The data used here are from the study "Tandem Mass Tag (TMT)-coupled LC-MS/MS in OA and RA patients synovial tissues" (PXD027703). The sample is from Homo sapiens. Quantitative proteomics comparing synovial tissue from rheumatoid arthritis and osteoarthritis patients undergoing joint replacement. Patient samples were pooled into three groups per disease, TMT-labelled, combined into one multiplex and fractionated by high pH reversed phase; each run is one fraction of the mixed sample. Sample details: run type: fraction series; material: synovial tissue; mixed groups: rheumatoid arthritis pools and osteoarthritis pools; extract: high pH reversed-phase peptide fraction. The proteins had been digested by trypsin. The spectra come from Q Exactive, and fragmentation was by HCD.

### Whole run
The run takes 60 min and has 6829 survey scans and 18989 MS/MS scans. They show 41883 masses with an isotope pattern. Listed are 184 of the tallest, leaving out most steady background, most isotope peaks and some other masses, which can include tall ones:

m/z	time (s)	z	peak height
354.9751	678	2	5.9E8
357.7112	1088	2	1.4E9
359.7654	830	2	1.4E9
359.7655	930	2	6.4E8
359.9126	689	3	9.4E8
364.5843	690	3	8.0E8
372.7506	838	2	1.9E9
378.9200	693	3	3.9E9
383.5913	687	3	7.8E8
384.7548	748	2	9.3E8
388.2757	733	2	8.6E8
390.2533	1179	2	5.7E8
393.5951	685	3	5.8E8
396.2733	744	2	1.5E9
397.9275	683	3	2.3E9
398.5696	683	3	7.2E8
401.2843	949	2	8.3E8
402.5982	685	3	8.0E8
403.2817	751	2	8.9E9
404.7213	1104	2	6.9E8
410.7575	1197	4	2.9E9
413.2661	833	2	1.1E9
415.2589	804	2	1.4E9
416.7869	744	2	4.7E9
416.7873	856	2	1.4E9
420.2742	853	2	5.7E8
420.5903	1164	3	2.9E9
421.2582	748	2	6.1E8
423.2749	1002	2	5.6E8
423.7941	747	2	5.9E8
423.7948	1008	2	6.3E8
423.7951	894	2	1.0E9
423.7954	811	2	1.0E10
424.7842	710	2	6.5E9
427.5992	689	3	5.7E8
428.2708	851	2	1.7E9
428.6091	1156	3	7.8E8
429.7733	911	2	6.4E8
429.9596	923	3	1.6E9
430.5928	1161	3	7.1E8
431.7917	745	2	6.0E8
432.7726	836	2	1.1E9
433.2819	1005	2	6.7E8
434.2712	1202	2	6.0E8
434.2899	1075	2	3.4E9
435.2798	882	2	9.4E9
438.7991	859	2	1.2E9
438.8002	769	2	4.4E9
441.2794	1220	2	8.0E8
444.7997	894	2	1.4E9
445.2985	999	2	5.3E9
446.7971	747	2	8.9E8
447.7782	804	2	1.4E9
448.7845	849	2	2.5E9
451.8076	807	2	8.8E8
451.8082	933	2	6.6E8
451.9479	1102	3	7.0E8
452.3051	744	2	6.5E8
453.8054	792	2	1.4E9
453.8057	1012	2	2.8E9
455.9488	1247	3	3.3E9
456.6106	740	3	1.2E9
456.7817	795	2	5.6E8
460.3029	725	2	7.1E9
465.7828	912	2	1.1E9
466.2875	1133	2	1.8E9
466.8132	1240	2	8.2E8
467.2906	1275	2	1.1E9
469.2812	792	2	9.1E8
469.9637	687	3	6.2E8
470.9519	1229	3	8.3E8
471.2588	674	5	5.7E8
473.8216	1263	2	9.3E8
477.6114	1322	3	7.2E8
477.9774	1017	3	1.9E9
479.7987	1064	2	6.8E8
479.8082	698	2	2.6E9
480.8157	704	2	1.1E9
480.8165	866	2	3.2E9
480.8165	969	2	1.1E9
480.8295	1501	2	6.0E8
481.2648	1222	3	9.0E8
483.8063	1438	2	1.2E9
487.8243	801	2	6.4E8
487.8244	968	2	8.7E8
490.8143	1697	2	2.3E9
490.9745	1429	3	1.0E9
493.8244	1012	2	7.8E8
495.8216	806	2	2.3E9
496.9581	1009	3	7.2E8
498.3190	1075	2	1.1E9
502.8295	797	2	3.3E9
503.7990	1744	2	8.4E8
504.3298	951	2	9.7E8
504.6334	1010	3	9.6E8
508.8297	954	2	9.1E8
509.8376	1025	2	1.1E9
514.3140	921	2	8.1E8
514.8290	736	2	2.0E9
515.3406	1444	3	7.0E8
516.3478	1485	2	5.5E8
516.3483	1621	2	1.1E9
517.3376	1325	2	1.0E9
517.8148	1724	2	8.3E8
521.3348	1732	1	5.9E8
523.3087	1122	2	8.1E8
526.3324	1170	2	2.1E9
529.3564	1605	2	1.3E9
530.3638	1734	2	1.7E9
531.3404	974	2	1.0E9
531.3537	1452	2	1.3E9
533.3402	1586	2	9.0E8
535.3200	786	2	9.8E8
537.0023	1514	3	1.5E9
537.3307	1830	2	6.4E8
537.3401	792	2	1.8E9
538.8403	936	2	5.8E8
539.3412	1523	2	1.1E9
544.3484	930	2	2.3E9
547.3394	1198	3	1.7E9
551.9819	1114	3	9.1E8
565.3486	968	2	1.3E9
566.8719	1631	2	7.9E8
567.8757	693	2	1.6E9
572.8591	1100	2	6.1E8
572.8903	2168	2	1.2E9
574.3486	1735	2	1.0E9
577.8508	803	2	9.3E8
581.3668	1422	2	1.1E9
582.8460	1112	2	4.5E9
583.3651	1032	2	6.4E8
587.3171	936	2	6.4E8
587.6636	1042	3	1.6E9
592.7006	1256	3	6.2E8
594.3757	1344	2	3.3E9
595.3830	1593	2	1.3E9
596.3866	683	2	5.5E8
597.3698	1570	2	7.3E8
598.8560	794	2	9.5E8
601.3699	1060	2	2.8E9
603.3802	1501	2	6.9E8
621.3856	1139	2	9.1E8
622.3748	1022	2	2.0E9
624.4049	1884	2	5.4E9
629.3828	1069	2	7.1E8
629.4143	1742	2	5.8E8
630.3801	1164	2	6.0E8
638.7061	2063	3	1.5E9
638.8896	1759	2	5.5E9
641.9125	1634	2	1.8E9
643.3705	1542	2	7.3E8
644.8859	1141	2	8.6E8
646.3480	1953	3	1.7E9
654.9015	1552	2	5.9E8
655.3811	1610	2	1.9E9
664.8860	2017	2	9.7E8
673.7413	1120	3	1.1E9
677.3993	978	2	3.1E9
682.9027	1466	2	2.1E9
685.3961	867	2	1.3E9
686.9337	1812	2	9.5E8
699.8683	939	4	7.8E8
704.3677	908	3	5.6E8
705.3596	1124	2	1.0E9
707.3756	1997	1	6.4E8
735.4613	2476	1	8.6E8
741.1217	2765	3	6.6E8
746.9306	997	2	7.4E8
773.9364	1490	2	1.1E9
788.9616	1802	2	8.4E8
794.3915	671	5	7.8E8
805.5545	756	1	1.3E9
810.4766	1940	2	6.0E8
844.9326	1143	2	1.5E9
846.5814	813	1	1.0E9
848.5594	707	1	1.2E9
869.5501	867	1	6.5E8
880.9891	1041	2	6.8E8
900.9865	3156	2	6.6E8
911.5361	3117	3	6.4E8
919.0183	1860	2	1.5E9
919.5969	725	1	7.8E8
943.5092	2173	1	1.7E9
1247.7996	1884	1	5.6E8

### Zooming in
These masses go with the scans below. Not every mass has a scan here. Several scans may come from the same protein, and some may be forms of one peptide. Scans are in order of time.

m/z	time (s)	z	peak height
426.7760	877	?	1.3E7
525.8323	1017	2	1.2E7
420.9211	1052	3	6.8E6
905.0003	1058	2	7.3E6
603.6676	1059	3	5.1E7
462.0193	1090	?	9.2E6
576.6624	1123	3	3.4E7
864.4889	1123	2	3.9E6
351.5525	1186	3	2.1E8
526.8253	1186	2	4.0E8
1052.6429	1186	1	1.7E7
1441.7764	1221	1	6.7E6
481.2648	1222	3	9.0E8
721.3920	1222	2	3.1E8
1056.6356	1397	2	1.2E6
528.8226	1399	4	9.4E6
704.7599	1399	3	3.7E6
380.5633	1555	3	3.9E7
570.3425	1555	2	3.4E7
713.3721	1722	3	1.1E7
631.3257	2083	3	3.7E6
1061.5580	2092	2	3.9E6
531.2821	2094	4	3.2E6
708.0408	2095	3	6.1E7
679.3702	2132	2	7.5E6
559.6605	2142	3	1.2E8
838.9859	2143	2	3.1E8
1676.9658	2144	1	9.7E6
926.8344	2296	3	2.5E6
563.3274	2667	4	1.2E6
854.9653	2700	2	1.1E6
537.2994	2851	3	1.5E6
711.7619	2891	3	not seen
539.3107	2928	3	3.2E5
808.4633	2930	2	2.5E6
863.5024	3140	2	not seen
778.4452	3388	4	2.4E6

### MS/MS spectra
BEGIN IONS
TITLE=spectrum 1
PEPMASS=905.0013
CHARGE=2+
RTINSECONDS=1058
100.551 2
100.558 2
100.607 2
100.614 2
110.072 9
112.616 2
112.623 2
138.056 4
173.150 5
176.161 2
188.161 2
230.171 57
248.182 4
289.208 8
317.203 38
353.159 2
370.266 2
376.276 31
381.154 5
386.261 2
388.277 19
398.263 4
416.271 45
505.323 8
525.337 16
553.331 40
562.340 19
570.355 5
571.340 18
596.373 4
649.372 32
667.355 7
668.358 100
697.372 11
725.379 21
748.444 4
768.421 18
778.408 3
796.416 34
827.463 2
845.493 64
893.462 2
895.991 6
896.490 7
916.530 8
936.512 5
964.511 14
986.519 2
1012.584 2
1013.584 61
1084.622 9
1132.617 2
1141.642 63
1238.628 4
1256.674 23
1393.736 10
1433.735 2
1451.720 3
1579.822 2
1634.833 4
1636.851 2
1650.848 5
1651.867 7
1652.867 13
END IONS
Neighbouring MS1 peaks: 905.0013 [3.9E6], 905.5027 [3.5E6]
Ion assignments: imm(H) at 110.072, cleaved tag at 230.171, a_1 at 289.208, b_1 at 317.203, y_1 at 376.276, int. HN[Deamidated]GA at 381.154, a_2 at 388.277, b_2-H2O at 398.263, b_2 at 416.271, y_2 at 505.323, a_3 at 525.337, b_3 at 553.331, y_3 at 562.340, y_4 at 649.372, b_4 at 668.358, y_12 2+ at 697.372, b_5 at 725.379, y_5 at 748.444, a_6 at 768.421, b_6-H2O at 778.408, b_6 at 796.416, y_6 at 845.493, b_7 at 893.462, parent-H2O 2+ at 895.991, parent-NH3 2+ at 896.490, y_7 at 916.530, a_8 at 936.512, b_8 at 964.511, y_8 at 1013.584, y_9 at 1084.622, y_10 at 1141.642, y_11 at 1256.674, y_12 at 1393.736, b_13 at 1433.735
Top hit: [TMT6plex]-SVHN[Deamidated]GAPAPVSGEK[TMT6plex] (near certain, 99%)
Protein: Collagen alpha-3(VI) chain (COL6A3, P12111)

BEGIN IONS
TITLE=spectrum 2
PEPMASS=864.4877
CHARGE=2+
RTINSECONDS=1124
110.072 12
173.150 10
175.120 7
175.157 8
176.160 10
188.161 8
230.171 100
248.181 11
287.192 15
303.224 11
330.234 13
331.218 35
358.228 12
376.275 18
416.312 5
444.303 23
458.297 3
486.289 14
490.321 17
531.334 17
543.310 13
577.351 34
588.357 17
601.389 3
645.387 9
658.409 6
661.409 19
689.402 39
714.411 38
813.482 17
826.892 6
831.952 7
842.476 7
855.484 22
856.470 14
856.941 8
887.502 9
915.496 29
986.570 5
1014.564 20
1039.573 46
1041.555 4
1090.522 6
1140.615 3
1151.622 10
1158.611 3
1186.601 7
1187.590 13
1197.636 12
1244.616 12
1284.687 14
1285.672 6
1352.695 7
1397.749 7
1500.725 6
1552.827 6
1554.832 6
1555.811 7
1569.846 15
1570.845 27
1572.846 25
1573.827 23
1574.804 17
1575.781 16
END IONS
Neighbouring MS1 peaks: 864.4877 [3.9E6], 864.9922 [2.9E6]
Ion assignments: imm(H) at 110.072, cleaved tag at 230.171, a_1 at 303.224, b_1 at 331.218, y_1 at 376.275, a_2 at 416.312, b_2 at 444.303, y_2 at 490.321, b_3 at 531.334, y_3 at 577.351, b_4 at 588.357, a_5 at 661.409, b_5 at 689.402, y_4 at 714.411, y_5 at 813.482, parent-H2O 2+ at 855.484, a_7 at 887.502, b_7 at 915.496, a_8 at 986.570, b_8 at 1014.564, y_7 at 1039.573, y_8 at 1140.615, b_9 at 1151.622, y_9 at 1197.636, y_10 at 1284.687, b_11 at 1352.695, y_11 at 1397.749
Top hit: [TMT6plex]-TLSGTPEVHSNK[TMT6plex] (near certain, 99%)
Protein: Collagen alpha-3(VI) chain (COL6A3, P12111)

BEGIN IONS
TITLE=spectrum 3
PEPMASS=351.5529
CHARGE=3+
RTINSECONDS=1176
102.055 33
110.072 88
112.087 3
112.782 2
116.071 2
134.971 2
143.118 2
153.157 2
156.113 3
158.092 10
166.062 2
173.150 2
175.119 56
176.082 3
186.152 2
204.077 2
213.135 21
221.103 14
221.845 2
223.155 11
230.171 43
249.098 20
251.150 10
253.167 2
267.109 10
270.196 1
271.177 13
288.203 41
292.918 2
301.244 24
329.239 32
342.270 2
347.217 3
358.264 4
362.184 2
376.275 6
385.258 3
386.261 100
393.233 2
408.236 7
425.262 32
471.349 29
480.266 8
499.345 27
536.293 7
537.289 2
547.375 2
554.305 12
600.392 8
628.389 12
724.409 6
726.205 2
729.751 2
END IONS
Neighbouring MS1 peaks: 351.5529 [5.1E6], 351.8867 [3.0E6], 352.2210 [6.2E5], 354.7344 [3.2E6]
Ion assignments: imm(E) at 102.055, imm(H) at 110.072, imm(R-NH3) at 112.087, y_1-NH3 at 158.092, y_1 at 175.119, y_3 2+ at 213.135, int. HL-CO at 223.155, cleaved tag at 230.171, int. EH-H2O at 249.098, int. HL at 251.150, int. EH at 267.109, y_2-NH3 at 271.177, y_2 at 288.203, a_1 at 301.244, b_1 at 329.239, a_2 at 358.264, b_2 at 386.261, y_3-NH3 at 408.236, y_3 at 425.262, a_3 at 471.349, b_3 at 499.345, y_4-H2O at 536.293, y_4 at 554.305, a_4 at 600.392, b_4 at 628.389, y_6 at 724.409
Top hit: [TMT6plex]-VGLEHLR (near certain, 99%)
Protein: Collagen alpha-3(VI) chain (COL6A3, P12111)

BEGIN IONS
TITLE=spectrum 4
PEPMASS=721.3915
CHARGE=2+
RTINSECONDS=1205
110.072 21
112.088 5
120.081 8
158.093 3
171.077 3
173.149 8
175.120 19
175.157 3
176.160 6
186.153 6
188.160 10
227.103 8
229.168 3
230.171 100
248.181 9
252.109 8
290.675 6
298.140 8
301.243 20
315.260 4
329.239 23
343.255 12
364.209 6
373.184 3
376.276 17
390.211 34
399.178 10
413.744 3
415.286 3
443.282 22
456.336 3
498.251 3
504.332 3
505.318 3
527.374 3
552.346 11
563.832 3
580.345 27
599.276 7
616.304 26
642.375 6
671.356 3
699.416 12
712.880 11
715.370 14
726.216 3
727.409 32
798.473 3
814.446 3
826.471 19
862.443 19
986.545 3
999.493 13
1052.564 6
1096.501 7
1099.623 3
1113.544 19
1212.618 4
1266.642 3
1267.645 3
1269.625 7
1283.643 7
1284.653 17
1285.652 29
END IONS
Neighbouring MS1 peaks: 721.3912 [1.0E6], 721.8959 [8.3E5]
Ion assignments: imm(H) at 110.072, imm(R-NH3) at 112.088, imm(F) at 120.081, y_1-NH3 at 158.093, y_1 at 175.120, int. PE at 227.103, cleaved tag at 230.171, int. NH at 252.109, int. PEA at 298.140, a_1 at 301.243, b_1 at 329.239, y_4-NH3 at 373.184, y_4 at 390.211, int. NHF at 399.178, b_5 2+ at 413.744, a_2 at 415.286, b_2 at 443.282, a_3 at 552.346, b_3 at 580.345, y_6-NH3 at 599.276, y_6 at 616.304, a_4 at 699.416, parent-NH3 2+ at 712.880, y_7 at 715.370, b_4 at 727.409, b_5 at 826.471, y_8 at 862.443, y_9 at 999.493, b_7 at 1052.564, y_10-NH3 at 1096.501, y_10 at 1113.544, b_10 at 1267.645
Top hit: [TMT6plex]-VNHFVPEAGSR (near certain, 99%)
Protein: Collagen alpha-3(VI) chain (COL6A3, P12111)

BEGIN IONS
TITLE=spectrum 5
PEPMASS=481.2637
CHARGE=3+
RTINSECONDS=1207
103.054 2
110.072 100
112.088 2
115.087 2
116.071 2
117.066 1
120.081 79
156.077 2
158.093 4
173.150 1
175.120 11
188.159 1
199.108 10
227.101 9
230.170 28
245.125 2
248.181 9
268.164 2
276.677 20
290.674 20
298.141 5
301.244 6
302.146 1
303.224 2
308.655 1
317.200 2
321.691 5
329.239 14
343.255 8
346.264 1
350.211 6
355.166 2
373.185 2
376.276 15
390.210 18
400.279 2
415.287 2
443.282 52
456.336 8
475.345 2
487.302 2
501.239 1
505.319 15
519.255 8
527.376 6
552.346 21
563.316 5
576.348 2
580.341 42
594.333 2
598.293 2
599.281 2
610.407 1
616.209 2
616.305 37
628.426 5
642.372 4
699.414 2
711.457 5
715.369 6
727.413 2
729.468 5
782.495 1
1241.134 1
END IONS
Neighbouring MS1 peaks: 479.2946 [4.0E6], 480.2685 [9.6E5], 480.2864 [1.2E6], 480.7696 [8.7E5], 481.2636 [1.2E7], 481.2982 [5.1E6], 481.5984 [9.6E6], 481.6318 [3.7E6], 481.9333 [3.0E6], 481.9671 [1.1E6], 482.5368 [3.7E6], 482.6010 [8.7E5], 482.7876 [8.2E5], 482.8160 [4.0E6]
The same neutral mass as scan 4, in a different charge state and at about the same time. Shared peaks include that scan's b_1, b_2, b_3, b_4, y_1, y_4, y_6 and y_7.
Ion assignments: imm(H) at 110.072, imm(R-NH3) at 112.088, imm(F) at 120.081, y_1-NH3 at 158.093, y_1 at 175.120, int. PE-CO at 199.108, int. PE at 227.101, cleaved tag at 230.170, y_2-NH3 at 245.125, b_3 2+ at 290.674, int. PEA at 298.141, a_1 at 301.244, y_3-NH3 at 302.146, y_6 2+ at 308.655, b_1 at 329.239, y_4-NH3 at 373.185, y_4 at 390.210, a_2 at 415.287, b_2 at 443.282, y_5-H2O at 501.239, y_5 at 519.255, a_3 at 552.346, b_3-NH3 at 563.316, b_3 at 580.341, y_6-H2O at 598.293, y_6-NH3 at 599.281, y_6 at 616.305, a_4 at 699.414, y_7 at 715.369, b_4 at 727.413
Top hit: [TMT6plex]-VNHFVPEAGSR (near certain, 99%)
Protein: Collagen alpha-3(VI) chain (COL6A3, P12111)

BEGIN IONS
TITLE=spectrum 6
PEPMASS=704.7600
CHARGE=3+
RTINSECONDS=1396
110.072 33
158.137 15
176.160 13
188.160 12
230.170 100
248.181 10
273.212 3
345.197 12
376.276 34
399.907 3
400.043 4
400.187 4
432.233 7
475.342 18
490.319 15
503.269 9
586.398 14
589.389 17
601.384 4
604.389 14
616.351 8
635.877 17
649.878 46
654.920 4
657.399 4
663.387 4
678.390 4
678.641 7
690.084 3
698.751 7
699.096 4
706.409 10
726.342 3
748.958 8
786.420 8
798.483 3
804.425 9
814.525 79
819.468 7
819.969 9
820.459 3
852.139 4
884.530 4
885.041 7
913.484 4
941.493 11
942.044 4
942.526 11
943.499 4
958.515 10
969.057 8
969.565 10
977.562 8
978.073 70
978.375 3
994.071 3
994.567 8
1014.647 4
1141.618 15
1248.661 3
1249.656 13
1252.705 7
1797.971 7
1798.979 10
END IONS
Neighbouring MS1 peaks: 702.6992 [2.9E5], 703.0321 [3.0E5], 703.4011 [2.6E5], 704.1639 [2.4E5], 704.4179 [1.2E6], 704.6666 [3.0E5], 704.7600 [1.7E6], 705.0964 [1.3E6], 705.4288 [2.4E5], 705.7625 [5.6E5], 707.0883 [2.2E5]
Ion assignments: imm(H) at 110.072, cleaved tag at 230.170, b_1 at 345.197, y_1 at 376.276, b_2 at 432.233, y_2 at 475.342, b_3 at 503.269, y_6 2+ at 586.398, y_3 at 604.389, b_4 at 616.351, b_8 2+ at 649.878, y_7 2+ at 654.920, parent-H2O 3+ at 698.751, parent-NH3 3+ at 699.096, y_9 2+ at 748.958, b_6-H2O at 786.420, b_6 at 804.425, y_5 at 814.525, b_11 2+ at 819.468, b_11 2+ iso1 at 819.969, y_12 2+ at 884.530, b_7 at 941.493
Top hit: [TMT6plex]-DSALSTHK[TMT6plex]PIEVK[TMT6plex] (near certain, 99%)
Protein: Isoform 2 of LIM domain-binding protein 3 (LDB3, O75112-2) (or a close relative)

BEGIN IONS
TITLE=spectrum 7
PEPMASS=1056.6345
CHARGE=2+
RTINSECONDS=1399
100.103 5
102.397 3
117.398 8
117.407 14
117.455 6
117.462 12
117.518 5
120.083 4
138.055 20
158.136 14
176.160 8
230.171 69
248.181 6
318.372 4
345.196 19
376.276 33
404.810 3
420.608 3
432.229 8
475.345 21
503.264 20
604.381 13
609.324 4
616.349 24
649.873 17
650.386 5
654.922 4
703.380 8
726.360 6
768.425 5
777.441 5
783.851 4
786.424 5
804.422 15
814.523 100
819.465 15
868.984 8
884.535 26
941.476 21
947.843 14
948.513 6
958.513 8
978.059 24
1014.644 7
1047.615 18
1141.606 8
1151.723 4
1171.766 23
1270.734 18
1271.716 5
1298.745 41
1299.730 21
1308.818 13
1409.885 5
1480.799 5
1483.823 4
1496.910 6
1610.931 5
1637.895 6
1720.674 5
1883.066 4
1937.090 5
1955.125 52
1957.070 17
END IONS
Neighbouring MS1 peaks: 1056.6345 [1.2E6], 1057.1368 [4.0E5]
Same neutral mass as scan 6, in a different charge state and at about the same time. The peaks in common include that scan's b_8 2+, b_11 2+, y_1, y_2, y_3, y_5, y_7 2+ and y_12 2+.
Ion assignments: cleaved tag at 230.171, b_1 at 345.196, y_1 at 376.276, b_2 at 432.229, y_2 at 475.345, b_3 at 503.264, y_3 at 604.381, b_4 at 616.349, b_8 2+ at 649.873, y_7 2+ at 654.922, b_5 at 703.380, b_6-H2O at 786.424, b_6 at 804.422, y_5 at 814.523, b_11 2+ at 819.465, b_12 2+ at 868.984, y_12 2+ at 884.535, b_7 at 941.476, parent-H2O 2+ at 1047.615, y_6 at 1171.766, b_8 at 1298.745, y_7 at 1308.818, y_8 at 1409.885, y_9 at 1496.910, b_11 at 1637.895
Top hit: [TMT6plex]-DSALSTHK[TMT6plex]PIEVK[TMT6plex] (near certain, 99%)
Protein: Isoform 2 of LIM domain-binding protein 3 (LDB3, O75112-2) (or a close relative)

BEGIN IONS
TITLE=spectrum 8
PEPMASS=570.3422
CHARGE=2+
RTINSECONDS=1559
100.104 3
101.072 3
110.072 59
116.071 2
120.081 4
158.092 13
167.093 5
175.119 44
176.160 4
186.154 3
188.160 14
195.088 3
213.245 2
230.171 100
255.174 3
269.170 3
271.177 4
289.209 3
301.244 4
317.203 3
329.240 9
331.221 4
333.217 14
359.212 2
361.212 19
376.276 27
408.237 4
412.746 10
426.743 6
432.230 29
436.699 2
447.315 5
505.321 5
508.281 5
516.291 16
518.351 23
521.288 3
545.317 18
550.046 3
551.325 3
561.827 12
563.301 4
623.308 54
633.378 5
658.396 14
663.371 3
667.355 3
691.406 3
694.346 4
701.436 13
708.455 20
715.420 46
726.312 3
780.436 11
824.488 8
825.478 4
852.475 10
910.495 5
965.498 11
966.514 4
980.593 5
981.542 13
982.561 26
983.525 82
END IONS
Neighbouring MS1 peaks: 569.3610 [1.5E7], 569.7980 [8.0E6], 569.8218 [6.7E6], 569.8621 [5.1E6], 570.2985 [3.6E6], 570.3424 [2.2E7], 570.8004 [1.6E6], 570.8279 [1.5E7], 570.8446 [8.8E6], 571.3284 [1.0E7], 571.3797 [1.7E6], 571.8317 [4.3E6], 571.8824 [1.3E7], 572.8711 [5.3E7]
Ion assignments: imm(H) at 110.072, y_1-NH3 at 158.092, y_1 at 175.119, cleaved tag at 230.171, y_2-NH3 at 271.177, a_1 at 289.209, b_1 at 317.203, y_3-NH3 at 408.237, b_6 2+ at 426.743, b_2 at 432.230, b_3 at 545.317, parent-NH3 2+ at 561.827, b_4 at 658.396, y_6 at 708.455, b_5 at 715.420, a_6 at 824.488, b_6 at 852.475
Top hit: [TMT6plex]-SDILGHLR (near certain, 99%)
Protein: Collagen alpha-3(VI) chain (COL6A3, P12111)

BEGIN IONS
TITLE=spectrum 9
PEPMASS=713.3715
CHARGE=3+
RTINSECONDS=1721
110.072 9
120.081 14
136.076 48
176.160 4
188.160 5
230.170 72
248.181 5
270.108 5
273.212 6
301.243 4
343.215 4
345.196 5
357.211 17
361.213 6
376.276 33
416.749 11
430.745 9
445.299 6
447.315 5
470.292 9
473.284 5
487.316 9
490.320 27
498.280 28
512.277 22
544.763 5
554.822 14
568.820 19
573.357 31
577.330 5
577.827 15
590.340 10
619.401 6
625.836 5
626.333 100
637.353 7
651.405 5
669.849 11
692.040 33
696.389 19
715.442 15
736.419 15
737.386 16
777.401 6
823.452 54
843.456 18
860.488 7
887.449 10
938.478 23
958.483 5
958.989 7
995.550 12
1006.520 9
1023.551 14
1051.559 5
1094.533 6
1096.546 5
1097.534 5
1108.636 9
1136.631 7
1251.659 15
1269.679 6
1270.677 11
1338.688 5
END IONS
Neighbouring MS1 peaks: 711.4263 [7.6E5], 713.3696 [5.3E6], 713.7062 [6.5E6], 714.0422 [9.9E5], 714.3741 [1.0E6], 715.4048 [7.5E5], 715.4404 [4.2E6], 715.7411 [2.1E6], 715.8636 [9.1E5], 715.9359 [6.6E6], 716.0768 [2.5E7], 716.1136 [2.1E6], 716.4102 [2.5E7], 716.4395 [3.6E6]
Ion assignments: imm(F) at 120.081, imm(Y) at 136.076, cleaved tag at 230.170, b_4 2+ at 357.211, y_1 at 376.276, b_5 2+ at 430.745, b_2-NH3 at 470.292, b_2 at 487.316, y_2 at 490.320, b_6 2+ at 512.277, b_7 2+ at 568.820, y_3-CH4SO at 573.357, b_8 2+ at 626.333, y_3 at 637.353, b_9 2+ at 669.849, parent-CH4SO 3+ at 692.040, b_4-NH3 at 696.389, y_4-CH4SO at 736.419, y_5-CH4SO at 823.452, b_5-NH3 at 843.456, b_5 at 860.488, y_5 at 887.449, y_6-CH4SO at 938.478, a_6 at 995.550, b_6-NH3 at 1006.520, b_6 at 1023.551, y_7-CH4SO at 1051.559, a_7 at 1108.636, b_7 at 1136.631, b_8 at 1251.659, b_9 at 1338.688
Top hit: [TMT6plex]-TRPEFYLN[Deamidated]SYM[Oxidation]NK[TMT6plex] (near certain, 99%)
Protein: Collagen alpha-3(VI) chain (COL6A3, P12111)

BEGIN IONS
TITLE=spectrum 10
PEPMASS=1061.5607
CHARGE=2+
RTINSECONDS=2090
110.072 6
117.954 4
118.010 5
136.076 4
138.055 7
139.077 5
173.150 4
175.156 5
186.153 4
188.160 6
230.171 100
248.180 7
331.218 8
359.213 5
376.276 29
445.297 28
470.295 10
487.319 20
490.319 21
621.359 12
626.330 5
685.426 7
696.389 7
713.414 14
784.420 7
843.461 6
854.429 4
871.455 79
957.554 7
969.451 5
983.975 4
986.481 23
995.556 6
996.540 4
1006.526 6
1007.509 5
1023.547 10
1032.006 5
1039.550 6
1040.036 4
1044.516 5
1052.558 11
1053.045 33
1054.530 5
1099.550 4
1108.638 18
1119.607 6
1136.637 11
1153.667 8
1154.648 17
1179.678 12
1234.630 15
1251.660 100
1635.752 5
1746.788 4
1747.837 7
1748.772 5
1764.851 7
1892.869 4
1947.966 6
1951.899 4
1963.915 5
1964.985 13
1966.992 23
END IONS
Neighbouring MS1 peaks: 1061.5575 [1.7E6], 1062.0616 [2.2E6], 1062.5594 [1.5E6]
Relative to scan 9, this peptide measures about 15.99 Da lighter. The peaks in common include that scan's b_2, b_6, b_7, b_8, b_8 2+, y_1 and y_2. Moved by the same mass: scan 9's y_3 to 621.359, y_5 to 871.455.
Ion assignments: imm(Y) at 136.076, cleaved tag at 230.171, b_1 at 331.218, y_1 at 376.276, b_2-NH3 at 470.295, b_2 at 487.319, y_2 at 490.319, y_3 at 621.359, b_8 2+ at 626.330, b_4-NH3 at 696.389, b_4 at 713.414, y_4 at 784.420, b_5-NH3 at 843.461, y_5-NH3 at 854.429, y_5 at 871.455, y_6-NH3 at 969.451, y_6 at 986.481, a_6 at 995.556, b_6-NH3 at 1006.526, b_6 at 1023.547, parent-H2O 2+ at 1052.558, parent-NH3 2+ at 1053.045, a_7 at 1108.638, b_7-NH3 at 1119.607, b_7 at 1136.637, b_8-NH3 at 1234.630, b_8 at 1251.660
Top hit: [TMT6plex]-TRPEFYLN[Deamidated]SYMNK[TMT6plex] (near certain, 99%)
Protein: Collagen alpha-3(VI) chain (COL6A3, P12111)

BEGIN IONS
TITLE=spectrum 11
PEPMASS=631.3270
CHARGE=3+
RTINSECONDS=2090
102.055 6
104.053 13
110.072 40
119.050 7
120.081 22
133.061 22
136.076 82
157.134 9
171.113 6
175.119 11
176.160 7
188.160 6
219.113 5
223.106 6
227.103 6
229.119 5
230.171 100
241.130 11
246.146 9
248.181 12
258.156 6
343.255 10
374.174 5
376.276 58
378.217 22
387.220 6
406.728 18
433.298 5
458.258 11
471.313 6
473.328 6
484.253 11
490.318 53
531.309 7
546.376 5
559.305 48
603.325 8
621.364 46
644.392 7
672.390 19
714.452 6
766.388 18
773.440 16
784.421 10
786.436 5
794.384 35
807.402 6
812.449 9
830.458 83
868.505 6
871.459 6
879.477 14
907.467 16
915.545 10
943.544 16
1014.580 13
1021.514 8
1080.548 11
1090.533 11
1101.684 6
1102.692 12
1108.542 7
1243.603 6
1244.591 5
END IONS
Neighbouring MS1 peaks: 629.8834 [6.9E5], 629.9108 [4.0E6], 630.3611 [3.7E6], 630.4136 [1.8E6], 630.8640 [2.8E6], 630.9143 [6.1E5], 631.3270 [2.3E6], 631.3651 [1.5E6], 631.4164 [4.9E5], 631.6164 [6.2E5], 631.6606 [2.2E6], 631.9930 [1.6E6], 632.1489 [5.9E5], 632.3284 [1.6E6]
Compared with scan 10, this peptide measures about 230.15 Da lighter. Recurring here: that scan's y_1, y_2, y_3, y_4 and y_5. Moved by the same mass: that scan's b_8 to 1021.514.
Ion assignments: imm(E) at 102.055, imm(M) at 104.053, imm(F) at 120.081, imm(Y) at 136.076, cleaved tag at 230.171, b_2-NH3 at 241.130, b_2 at 258.156, int. PEF at 374.174, y_1 at 376.276, b_4 at 484.253, y_2 at 490.318, y_3 at 621.364, a_6 at 766.388, y_4 at 784.421, b_6 at 794.384, y_5 at 871.459, a_7 at 879.477, b_7 at 907.467, b_8 at 1021.514, a_9 at 1080.548, b_9-H2O at 1090.533, b_9 at 1108.542
Top hit: TRPEFYLNSYMNK[TMT6plex] (near certain, 99%)
Protein: Collagen alpha-3(VI) chain (COL6A3, P12111)

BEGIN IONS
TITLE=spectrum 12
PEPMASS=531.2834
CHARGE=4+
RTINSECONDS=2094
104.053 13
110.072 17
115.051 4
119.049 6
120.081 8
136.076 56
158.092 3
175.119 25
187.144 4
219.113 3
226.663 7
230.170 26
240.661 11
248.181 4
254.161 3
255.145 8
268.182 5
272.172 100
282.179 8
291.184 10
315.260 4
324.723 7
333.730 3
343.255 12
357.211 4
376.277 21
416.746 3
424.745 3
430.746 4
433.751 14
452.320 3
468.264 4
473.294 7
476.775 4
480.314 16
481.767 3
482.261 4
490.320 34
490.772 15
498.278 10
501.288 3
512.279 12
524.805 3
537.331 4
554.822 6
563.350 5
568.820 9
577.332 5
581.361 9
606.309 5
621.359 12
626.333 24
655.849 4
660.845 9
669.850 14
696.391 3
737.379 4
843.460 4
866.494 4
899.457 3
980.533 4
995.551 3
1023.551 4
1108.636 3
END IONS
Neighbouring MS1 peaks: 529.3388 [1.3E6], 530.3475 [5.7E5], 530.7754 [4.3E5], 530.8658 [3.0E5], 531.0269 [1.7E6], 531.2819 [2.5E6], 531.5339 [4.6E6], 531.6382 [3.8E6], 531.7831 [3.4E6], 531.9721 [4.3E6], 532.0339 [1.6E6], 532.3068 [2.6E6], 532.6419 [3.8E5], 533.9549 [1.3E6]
Same neutral mass as scan 10, at another charge and at about the same time. Recurring here: scan 10's b_6, b_8 2+, y_1, y_2 and y_3.
Ion assignments: imm(M) at 104.053, imm(F) at 120.081, imm(Y) at 136.076, cleaved tag at 230.170, b_4 2+ at 357.211, y_1 at 376.277, b_5 2+ at 430.746, y_2-NH3 at 473.294, y_2 at 490.320, b_6 2+ at 512.279, b_7 2+ at 568.820, y_3 at 621.359, b_8 2+ at 626.333, b_9-H2O 2+ at 660.845, b_9 2+ at 669.850, b_4-NH3 at 696.391, b_5-NH3 at 843.460, a_6 at 995.551, b_6 at 1023.551
Top hit: [TMT6plex]-TRPEFYLN[Deamidated]SYMNK[TMT6plex] (near certain, 98%)
Protein: Collagen alpha-3(VI) chain (COL6A3, P12111)

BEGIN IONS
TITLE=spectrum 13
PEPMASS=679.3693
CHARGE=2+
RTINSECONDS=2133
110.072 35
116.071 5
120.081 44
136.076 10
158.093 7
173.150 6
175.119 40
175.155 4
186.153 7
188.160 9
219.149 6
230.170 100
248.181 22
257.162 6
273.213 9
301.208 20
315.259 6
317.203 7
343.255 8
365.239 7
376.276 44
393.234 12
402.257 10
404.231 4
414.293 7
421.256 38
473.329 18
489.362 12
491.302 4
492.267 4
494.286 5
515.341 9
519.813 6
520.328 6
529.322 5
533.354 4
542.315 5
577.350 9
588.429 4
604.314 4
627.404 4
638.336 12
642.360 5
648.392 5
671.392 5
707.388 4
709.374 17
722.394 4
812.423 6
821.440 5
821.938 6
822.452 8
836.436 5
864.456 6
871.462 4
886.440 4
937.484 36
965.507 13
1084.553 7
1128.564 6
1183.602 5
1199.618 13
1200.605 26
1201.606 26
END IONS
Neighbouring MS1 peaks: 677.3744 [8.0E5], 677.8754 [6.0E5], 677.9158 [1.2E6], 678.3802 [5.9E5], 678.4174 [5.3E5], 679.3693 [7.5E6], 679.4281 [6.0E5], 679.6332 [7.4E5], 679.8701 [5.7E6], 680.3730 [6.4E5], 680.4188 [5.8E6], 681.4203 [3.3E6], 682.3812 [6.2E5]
Ion assignments: imm(F) at 120.081, imm(Y) at 136.076, y_1-NH3 at 158.093, y_1 at 175.119, cleaved tag at 230.170, y_2-NH3 at 257.162, a_1 at 365.239, b_1 at 393.234, y_3-NH3 at 404.231, y_3 at 421.256, b_2 at 494.286, b_4 at 638.336, b_5 at 709.374, b_6 at 822.452, y_8 at 864.456, b_7 at 937.484, y_9 at 965.507, b_8 at 1084.553
Top hit: [TMT6plex]-YTGSALDFVR (near certain, 99%)
Protein: Collagen alpha-3(VI) chain (COL6A3, P12111)

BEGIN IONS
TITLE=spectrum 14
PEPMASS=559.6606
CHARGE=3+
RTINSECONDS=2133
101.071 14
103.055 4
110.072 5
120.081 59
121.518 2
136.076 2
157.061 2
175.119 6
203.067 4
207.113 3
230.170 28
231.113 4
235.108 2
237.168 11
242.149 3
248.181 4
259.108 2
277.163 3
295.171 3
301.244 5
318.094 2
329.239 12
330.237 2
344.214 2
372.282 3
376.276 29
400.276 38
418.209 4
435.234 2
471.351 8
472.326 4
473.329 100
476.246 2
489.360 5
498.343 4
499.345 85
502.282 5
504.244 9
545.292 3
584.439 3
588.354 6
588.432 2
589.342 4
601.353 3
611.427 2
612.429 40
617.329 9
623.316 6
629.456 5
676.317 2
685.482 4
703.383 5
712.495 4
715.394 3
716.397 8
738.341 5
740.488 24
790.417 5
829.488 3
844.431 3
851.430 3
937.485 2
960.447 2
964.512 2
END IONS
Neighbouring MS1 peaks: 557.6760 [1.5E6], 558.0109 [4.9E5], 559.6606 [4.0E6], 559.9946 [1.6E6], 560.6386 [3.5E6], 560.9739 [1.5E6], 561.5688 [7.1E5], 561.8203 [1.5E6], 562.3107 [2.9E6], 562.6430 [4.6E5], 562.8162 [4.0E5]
Ion assignments: imm(Q) at 101.071, imm(F) at 120.081, int. SD at 203.067, int. FS-CO at 207.113, cleaved tag at 230.170, int. FS at 235.108, y_2 2+ at 237.168, int. IQ at 242.149, a_1 at 301.244, int. SDD at 318.094, b_1 at 329.239, a_2 at 372.282, y_1 at 376.276, b_2 at 400.276, a_3 at 471.351, y_2 at 473.329, b_3 at 499.345, y_3 at 588.354, b_4 at 612.429, y_4 at 703.383, a_5 at 712.495, b_5 at 740.488, y_5 at 790.417, y_6 at 937.485
Top hit: [TMT6plex]-VAVIQFSDDPK[TMT6plex] (near certain, 99%)
Protein: Collagen alpha-3(VI) chain (COL6A3, P12111)

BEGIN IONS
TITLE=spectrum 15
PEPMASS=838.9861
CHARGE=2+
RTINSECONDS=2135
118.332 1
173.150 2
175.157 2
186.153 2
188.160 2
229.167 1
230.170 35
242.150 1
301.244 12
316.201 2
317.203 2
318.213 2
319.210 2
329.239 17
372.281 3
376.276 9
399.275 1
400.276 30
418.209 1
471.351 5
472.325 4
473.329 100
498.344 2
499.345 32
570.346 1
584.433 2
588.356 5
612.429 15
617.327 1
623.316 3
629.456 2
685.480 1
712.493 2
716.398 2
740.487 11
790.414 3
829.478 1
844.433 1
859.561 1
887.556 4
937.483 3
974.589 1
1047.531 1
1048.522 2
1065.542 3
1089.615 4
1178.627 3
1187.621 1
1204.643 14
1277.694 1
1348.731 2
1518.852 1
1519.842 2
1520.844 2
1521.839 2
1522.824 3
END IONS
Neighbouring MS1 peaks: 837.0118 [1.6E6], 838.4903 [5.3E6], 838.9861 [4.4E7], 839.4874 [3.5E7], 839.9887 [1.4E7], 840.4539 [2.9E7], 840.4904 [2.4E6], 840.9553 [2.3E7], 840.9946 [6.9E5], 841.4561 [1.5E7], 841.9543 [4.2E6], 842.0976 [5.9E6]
Same neutral mass as scan 14, at another charge and at about the same time. Recurring here: that scan's b_3, b_4, b_5, y_1, y_2, y_3, y_5 and y_6.
Ion assignments: cleaved tag at 230.170, int. IQ at 242.150, a_1 at 301.244, b_1 at 329.239, a_2 at 372.281, y_1 at 376.276, b_2 at 400.276, a_3 at 471.351, y_2 at 473.329, b_3 at 499.345, y_3-H2O at 570.346, a_4 at 584.433, y_3 at 588.356, b_4 at 612.429, a_5 at 712.493, b_5 at 740.487, y_5 at 790.414, a_6 at 859.561, b_6 at 887.556, y_6 at 937.483, b_7 at 974.589, y_7-H2O at 1047.531, y_7-NH3 at 1048.522, y_7 at 1065.542, b_8 at 1089.615, y_8 at 1178.627, b_9-NH3 at 1187.621, b_9 at 1204.643, y_9 at 1277.694, y_10 at 1348.731
Top hit: [TMT6plex]-VAVIQFSDDPK[TMT6plex] (near certain, 99%)
Protein: Collagen alpha-3(VI) chain (COL6A3, P12111)

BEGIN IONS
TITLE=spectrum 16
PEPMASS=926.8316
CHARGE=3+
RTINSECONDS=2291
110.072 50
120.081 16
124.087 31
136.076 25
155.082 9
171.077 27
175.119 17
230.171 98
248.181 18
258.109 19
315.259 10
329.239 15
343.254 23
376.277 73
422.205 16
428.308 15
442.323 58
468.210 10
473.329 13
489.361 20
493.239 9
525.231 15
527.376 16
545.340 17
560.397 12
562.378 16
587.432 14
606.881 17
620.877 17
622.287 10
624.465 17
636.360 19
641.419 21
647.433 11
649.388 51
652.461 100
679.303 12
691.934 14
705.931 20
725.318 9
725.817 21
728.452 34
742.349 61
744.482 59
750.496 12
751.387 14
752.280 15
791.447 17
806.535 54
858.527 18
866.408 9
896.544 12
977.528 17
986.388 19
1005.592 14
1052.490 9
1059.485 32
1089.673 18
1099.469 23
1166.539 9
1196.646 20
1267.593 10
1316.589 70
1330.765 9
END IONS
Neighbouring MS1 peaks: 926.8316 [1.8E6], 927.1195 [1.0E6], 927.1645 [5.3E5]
Ion assignments: imm(F) at 120.081, imm(Y) at 136.076, cleaved tag at 230.171, b_1 at 329.239, y_1 at 376.277, b_2 at 428.308, y_2 at 489.361, b_3 at 527.376, y_3 at 560.397, b_4 at 641.419, y_4 at 647.433, b_5 at 728.452, y_5 at 744.482, y_6 at 858.527, b_7 at 896.544, y_7 at 1005.592, b_10 at 1196.646
Top hit: [TMT6plex]-VVVNSPANADYQERFNPSALK[TMT6plex] as its M+1 isotope (toss-up, 45%); else [TMT6plex]-VVVNSPANADYQ[Deamidated]ERFNPSALK[TMT6plex] (long shot, 35%); else [TMT6plex]-VVVNSPAN[Deamidated]ADYQERFNPSALK[TMT6plex] (long shot, 10%)
Either deamidation, or the instrument picked a heavier isotope.
Protein: Isoform 2 of LIM domain-binding protein 3 (LDB3, O75112-2)

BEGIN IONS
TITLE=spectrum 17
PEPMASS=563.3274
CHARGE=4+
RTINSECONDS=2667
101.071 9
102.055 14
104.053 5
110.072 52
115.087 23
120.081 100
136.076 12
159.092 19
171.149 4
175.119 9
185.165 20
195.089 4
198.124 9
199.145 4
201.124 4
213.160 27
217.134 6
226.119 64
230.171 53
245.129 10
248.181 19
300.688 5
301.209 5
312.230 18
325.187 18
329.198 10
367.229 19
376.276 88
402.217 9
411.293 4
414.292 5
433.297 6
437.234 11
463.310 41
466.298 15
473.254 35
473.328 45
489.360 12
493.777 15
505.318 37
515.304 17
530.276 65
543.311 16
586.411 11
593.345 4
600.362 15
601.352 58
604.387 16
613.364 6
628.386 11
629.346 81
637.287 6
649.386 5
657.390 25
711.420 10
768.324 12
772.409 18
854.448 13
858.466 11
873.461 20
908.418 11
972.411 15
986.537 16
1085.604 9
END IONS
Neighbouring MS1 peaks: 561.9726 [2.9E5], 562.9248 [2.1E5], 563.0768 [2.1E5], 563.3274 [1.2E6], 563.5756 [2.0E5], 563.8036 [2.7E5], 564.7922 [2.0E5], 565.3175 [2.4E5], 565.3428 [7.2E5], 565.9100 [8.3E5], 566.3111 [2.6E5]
Ion assignments: imm(Q) at 101.071, imm(H) at 110.072, int. VV-CO at 171.149, int. VI-CO at 185.165, int. GH at 195.089, int. PQ-CO at 198.124, int. VV at 199.145, int. VI at 213.160, int. PQ at 226.119, cleaved tag at 230.171, y_3 2+ at 300.688, b_1 at 301.209, int. VIV at 312.230, int. VPQ at 325.187, y_4 2+ at 329.198, y_1 at 376.276, int. VIVV at 411.293, y_6 2+ at 437.234, y_2 at 463.310, b_3 at 473.254, y_7 2+ at 493.777, b_4 at 530.276, y_8 2+ at 543.311, y_15 3+ at 593.345, y_3 at 600.362, a_5 at 601.352, b_5 at 629.346, y_10 2+ at 649.386, y_4 at 657.390, y_5 at 772.409, b_7 at 854.448, y_6 at 873.461, y_7 at 986.537, y_8 at 1085.604
Top hit: [TMT6plex]-AGDGVPQVIVVLTDGHSK[TMT6plex] (near certain, 99%)
Protein: Collagen alpha-3(VI) chain (COL6A3, P12111)

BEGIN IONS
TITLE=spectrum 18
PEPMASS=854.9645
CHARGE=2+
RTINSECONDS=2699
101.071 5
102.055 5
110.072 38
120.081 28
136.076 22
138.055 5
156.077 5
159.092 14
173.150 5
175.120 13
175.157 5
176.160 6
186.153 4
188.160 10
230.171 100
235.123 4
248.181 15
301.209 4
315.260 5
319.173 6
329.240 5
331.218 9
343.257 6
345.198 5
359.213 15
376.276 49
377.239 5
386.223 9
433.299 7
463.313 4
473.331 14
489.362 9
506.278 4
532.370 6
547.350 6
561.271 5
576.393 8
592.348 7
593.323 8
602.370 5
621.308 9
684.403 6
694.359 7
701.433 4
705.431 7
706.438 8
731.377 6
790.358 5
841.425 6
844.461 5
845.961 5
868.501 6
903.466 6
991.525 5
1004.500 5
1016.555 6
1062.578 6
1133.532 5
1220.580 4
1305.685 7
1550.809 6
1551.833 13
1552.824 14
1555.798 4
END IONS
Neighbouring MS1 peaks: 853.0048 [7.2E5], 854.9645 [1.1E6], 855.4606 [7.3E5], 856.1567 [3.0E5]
Ion assignments: imm(E) at 102.055, imm(F) at 120.081, imm(Y) at 136.076, cleaved tag at 230.171, a_1 at 331.218, b_1 at 359.213, y_1 at 376.276, y_2 at 489.362, b_2 at 506.278, y_3 at 576.393, b_3 at 593.323, b_4 at 694.359, y_4 at 705.431, b_5 at 841.425, parent-H2O 2+ at 845.961, y_5 at 868.501, b_6 at 1004.500, b_7 at 1133.532, b_8 at 1220.580
Top hit: [TMT6plex]-EFSTFYESLK[TMT6plex] (near certain, 99%)
Protein: Serine-protein kinase ATM (ATM, Q13315)
Likely interfering peptide: [TMT6plex]-ESGVELFAIGVK[TMT6plex] (2+), giving y_3 at 532.370, b_5 at 731.377, b_6 at 844.461, b_7 at 991.525

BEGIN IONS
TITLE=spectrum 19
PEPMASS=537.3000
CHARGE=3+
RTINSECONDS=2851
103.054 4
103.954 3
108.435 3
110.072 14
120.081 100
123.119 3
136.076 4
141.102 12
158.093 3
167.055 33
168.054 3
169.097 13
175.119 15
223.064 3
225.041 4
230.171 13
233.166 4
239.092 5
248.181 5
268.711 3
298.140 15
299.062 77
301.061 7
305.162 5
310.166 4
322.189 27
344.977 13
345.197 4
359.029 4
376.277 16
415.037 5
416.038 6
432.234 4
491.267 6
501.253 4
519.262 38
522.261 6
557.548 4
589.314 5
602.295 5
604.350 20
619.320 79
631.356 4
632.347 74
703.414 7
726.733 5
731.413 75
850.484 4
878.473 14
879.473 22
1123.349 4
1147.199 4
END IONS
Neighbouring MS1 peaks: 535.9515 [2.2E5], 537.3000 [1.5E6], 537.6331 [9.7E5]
Ion assignments: imm(F) at 120.081, int. PA-CO at 141.102, y_1-NH3 at 158.093, int. PA at 169.097, y_1 at 175.119, cleaved tag at 230.171, int. PAE at 298.140, y_2-NH3 at 305.162, y_5 2+ at 310.166, y_2 at 322.189, b_1 at 345.197, b_2 at 432.234, a_3 at 491.267, b_3-H2O at 501.253, b_3 at 519.262, y_4 at 522.261, y_5-NH3 at 602.295, a_4 at 604.350, y_5 at 619.320, b_4 at 632.347, b_5 at 731.413, y_7 at 879.473
Top hit: [TMT6plex]-DSSLVFIPAEFR (near certain, 99%)
Protein: Collagen alpha-3(VI) chain (COL6A3, P12111)

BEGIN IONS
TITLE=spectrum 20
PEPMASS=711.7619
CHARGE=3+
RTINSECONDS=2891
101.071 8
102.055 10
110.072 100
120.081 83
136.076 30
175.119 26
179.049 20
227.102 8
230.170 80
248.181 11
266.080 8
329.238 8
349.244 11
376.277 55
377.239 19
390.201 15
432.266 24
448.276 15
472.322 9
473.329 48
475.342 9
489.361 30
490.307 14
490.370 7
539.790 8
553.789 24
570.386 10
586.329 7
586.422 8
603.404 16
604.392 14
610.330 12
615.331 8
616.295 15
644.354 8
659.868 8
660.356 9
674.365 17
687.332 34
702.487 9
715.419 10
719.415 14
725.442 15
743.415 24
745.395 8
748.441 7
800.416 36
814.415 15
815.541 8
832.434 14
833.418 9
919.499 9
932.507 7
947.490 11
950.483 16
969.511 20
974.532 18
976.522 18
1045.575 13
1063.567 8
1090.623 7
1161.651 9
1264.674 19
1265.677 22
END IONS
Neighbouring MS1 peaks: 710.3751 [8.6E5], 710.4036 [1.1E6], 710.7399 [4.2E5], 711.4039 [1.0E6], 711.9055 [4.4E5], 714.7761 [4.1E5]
Ion assignments: imm(E) at 102.055, imm(H) at 110.072, cleaved tag at 230.170, y_1 at 376.277, b_8 2+ at 553.789, y_4 at 603.404, b_9 2+ at 610.330, b_10 2+ at 659.868, a_5 at 715.419, b_5 at 743.415, b_7 at 969.511
Top hit: [TMT6plex]-IEDGVPQ[Deamidated]HLVLVLGGK[TMT6plex] (near certain, 98%)
Protein: Collagen alpha-3(VI) chain (COL6A3, P12111)

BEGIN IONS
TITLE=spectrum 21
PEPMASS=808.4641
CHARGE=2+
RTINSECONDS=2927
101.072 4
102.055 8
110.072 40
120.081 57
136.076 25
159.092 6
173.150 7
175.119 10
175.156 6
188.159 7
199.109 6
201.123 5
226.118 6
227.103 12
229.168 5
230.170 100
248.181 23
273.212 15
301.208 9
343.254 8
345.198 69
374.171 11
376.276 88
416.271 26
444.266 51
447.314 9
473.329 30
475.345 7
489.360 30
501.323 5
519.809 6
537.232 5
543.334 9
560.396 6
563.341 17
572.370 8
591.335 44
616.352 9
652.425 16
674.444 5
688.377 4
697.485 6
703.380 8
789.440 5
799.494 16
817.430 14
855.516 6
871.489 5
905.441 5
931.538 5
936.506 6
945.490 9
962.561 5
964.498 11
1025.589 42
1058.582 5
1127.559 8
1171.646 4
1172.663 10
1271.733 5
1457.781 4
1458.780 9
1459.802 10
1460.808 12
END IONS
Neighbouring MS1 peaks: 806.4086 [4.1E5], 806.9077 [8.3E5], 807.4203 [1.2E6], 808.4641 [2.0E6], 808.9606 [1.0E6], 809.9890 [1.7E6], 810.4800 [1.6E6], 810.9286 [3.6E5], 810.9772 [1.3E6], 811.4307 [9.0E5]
Ion assignments: imm(E) at 102.055, imm(F) at 120.081, imm(Y) at 136.076, int. PE-CO at 199.109, int. PE at 227.103, cleaved tag at 230.170, b_1 at 345.198, int. FPE at 374.171, y_1 at 376.276, a_2 at 416.271, b_2 at 444.266, y_2 at 489.360, int. PEFY at 537.232, a_3 at 563.341, b_3 at 591.335, y_3 at 652.425, a_5 at 789.440, y_4 at 799.494, b_5 at 817.430, a_6 at 936.506, b_6 at 964.498, y_6 at 1025.589, b_7 at 1127.559, y_7 at 1172.663, y_8 at 1271.733
Top hit: [TMT6plex]-DVFPEFYLK[TMT6plex] (near certain, 99%)
Protein: Collagen alpha-3(VI) chain (COL6A3, P12111)

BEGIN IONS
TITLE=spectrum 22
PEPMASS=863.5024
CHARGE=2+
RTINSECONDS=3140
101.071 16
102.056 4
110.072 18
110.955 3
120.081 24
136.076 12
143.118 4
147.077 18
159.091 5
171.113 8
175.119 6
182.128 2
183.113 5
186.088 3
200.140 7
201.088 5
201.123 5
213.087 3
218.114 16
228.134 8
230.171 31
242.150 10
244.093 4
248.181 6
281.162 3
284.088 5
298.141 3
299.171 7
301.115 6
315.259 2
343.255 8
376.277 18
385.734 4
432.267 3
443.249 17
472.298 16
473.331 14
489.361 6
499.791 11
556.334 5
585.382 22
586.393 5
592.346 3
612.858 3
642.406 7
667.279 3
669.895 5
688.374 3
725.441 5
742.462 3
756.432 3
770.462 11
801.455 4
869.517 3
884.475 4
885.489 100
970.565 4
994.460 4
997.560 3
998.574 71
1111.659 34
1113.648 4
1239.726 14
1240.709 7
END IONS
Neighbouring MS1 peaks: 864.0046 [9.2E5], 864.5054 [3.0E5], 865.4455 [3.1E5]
Ion assignments: imm(Q) at 101.071, imm(E) at 102.056, int. IG-CO at 143.118, y_1 at 147.077, int. IG at 171.113, int. GQ at 186.088, int. QV-CO at 200.140, y_2-NH3 at 201.088, y_2 at 218.114, int. QV at 228.134, cleaved tag at 230.171, int. IQ at 242.150, int. QD at 244.093, y_3-H2O at 299.171, int. GQD at 301.115, a_1 at 315.259, b_1 at 343.255, b_2 at 472.298, b_3 at 585.382, b_4 at 642.406, b_5 at 770.462, b_6 at 885.489, b_7 at 998.574, b_8 at 1111.659, b_9 at 1239.726
Top hit: [TMT6plex]-LEIGQDLIQVAVAQ (near certain, 99%)
Protein: Collagen alpha-3(VI) chain (COL6A3, P12111)

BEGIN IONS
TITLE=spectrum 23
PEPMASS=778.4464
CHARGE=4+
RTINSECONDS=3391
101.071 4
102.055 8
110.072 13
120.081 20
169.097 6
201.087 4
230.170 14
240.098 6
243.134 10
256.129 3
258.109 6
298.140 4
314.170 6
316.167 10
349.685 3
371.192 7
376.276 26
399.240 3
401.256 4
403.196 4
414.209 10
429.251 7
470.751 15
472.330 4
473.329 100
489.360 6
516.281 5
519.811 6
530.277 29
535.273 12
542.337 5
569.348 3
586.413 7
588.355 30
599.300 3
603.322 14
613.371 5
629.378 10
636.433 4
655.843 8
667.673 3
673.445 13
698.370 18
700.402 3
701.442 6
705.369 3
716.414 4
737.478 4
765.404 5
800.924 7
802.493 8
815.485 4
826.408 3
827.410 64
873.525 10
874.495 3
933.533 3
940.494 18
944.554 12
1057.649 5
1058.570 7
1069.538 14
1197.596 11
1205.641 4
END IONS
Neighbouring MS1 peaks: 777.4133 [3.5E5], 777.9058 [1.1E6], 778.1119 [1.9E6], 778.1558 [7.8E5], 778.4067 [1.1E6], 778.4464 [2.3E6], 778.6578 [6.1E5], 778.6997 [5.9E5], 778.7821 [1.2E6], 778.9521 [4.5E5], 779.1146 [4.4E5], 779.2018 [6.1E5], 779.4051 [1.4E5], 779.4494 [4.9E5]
Ion assignments: imm(Q) at 101.071, imm(E) at 102.055, imm(F) at 120.081, int. PA at 169.097, int. AE at 201.087, cleaved tag at 230.170, int. EQ-H2O at 240.098, int. EL at 243.134, int. EQ at 258.109, int. PAE at 298.140, int. AEL at 314.170, int. LEQ at 371.192, y_1 at 376.276, y_2 at 473.329, b_3 at 530.277, y_3 at 586.413, y_4 at 673.445, b_5 at 698.370, y_5 at 802.493, b_6 at 827.410, y_6 at 873.525, b_7 at 940.494, y_7 at 944.554, y_8 at 1057.649, b_8 at 1069.538, b_9 at 1197.596
Top hit: [TMT6plex]-NADPAELEQIVLSP[Oxidation]AFILAAESLPK[TMT6plex] (long shot, 35%)
Protein: Collagen alpha-3(VI) chain (COL6A3, P12111), if the peptide is right

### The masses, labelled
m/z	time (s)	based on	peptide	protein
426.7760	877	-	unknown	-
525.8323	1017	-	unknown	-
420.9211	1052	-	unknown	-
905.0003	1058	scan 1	[TMT6plex]-SVHN[Deamidated]GAPAPVSGEK[TMT6plex]	COL6A3
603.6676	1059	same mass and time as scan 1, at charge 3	[TMT6plex]-SVHN[Deamidated]GAPAPVSGEK[TMT6plex]	COL6A3
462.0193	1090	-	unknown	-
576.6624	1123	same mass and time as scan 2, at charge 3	[TMT6plex]-TLSGTPEVHSNK[TMT6plex]	COL6A3
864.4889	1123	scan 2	[TMT6plex]-TLSGTPEVHSNK[TMT6plex]	COL6A3
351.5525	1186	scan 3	[TMT6plex]-VGLEHLR	COL6A3
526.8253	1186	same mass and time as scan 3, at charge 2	[TMT6plex]-VGLEHLR	COL6A3
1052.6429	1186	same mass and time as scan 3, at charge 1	[TMT6plex]-VGLEHLR	COL6A3
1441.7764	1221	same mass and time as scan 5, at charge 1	[TMT6plex]-VNHFVPEAGSR	COL6A3
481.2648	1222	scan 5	[TMT6plex]-VNHFVPEAGSR	COL6A3
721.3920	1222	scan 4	[TMT6plex]-VNHFVPEAGSR	COL6A3
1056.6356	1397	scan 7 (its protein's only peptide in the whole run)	[TMT6plex]-DSALSTHK[TMT6plex]PIEVK[TMT6plex]	LDB3 (or a close relative) (rests on one peptide)
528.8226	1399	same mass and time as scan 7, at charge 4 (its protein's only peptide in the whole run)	[TMT6plex]-DSALSTHK[TMT6plex]PIEVK[TMT6plex]	LDB3 (or a close relative) (rests on one peptide)
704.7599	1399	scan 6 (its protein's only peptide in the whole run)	[TMT6plex]-DSALSTHK[TMT6plex]PIEVK[TMT6plex]	LDB3 (or a close relative) (rests on one peptide)
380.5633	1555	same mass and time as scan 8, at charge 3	[TMT6plex]-SDILGHLR	COL6A3
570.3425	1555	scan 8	[TMT6plex]-SDILGHLR	COL6A3
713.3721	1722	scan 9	[TMT6plex]-TRPEFYLN[Deamidated]SYM[Oxidation]NK[TMT6plex]	COL6A3
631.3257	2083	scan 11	TRPEFYLNSYMNK[TMT6plex]	COL6A3
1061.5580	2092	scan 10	[TMT6plex]-TRPEFYLN[Deamidated]SYMNK[TMT6plex]	COL6A3
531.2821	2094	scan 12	[TMT6plex]-TRPEFYLN[Deamidated]SYMNK[TMT6plex]	COL6A3
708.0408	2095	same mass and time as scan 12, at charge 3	[TMT6plex]-TRPEFYLN[Deamidated]SYMNK[TMT6plex]	COL6A3
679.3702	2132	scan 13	[TMT6plex]-YTGSALDFVR	COL6A3
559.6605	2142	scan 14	[TMT6plex]-VAVIQFSDDPK[TMT6plex]	COL6A3
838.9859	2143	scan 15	[TMT6plex]-VAVIQFSDDPK[TMT6plex]	COL6A3
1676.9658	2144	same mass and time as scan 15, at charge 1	[TMT6plex]-VAVIQFSDDPK[TMT6plex]	COL6A3
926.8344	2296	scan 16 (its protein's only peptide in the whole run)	[TMT6plex]-VVVNSPANADYQERFNPSALK[TMT6plex] as its M+1 isotope (uncertain)	LDB3 (rests on one peptide)
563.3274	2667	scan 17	[TMT6plex]-AGDGVPQVIVVLTDGHSK[TMT6plex]	COL6A3
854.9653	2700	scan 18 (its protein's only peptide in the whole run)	[TMT6plex]-EFSTFYESLK[TMT6plex]	ATM (rests on one peptide)
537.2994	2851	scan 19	[TMT6plex]-DSSLVFIPAEFR	COL6A3
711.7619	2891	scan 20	[TMT6plex]-IEDGVPQ[Deamidated]HLVLVLGGK[TMT6plex]	COL6A3
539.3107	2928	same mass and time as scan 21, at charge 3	[TMT6plex]-DVFPEFYLK[TMT6plex]	COL6A3
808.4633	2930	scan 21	[TMT6plex]-DVFPEFYLK[TMT6plex]	COL6A3
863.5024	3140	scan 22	[TMT6plex]-LEIGQDLIQVAVAQ	COL6A3
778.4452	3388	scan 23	[TMT6plex]-NADPAELEQIVLSP[Oxidation]AFILAAESLPK[TMT6plex] (only a guess)	COL6A3, if the peptide is right

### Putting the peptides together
- Scans 1, 2, 3, 4, 5, 8, 9, 10, 11, 12, 13, 14, 15, 17, 19, 20, 21 and 22: 13 peptides of Collagen alpha-3(VI) chain (COL6A3, P12111). These scans cover residues 138-155, 475-488, 524-533, 598-609, 626-637, 700-707, 1015-1028, 1076-1088, 1271-1281, 1483-1491, 1536-1551 and 1721-1738 of its 3177 residues. Scan 23 may belong here too.
- Scans 6, 7 and 16: 2 peptides of Isoform 2 of LIM domain-binding protein 3 (LDB3, O75112-2). These scans cover residues 108-141 of its 617 residues. 1 of the peptides could also come from a close relative.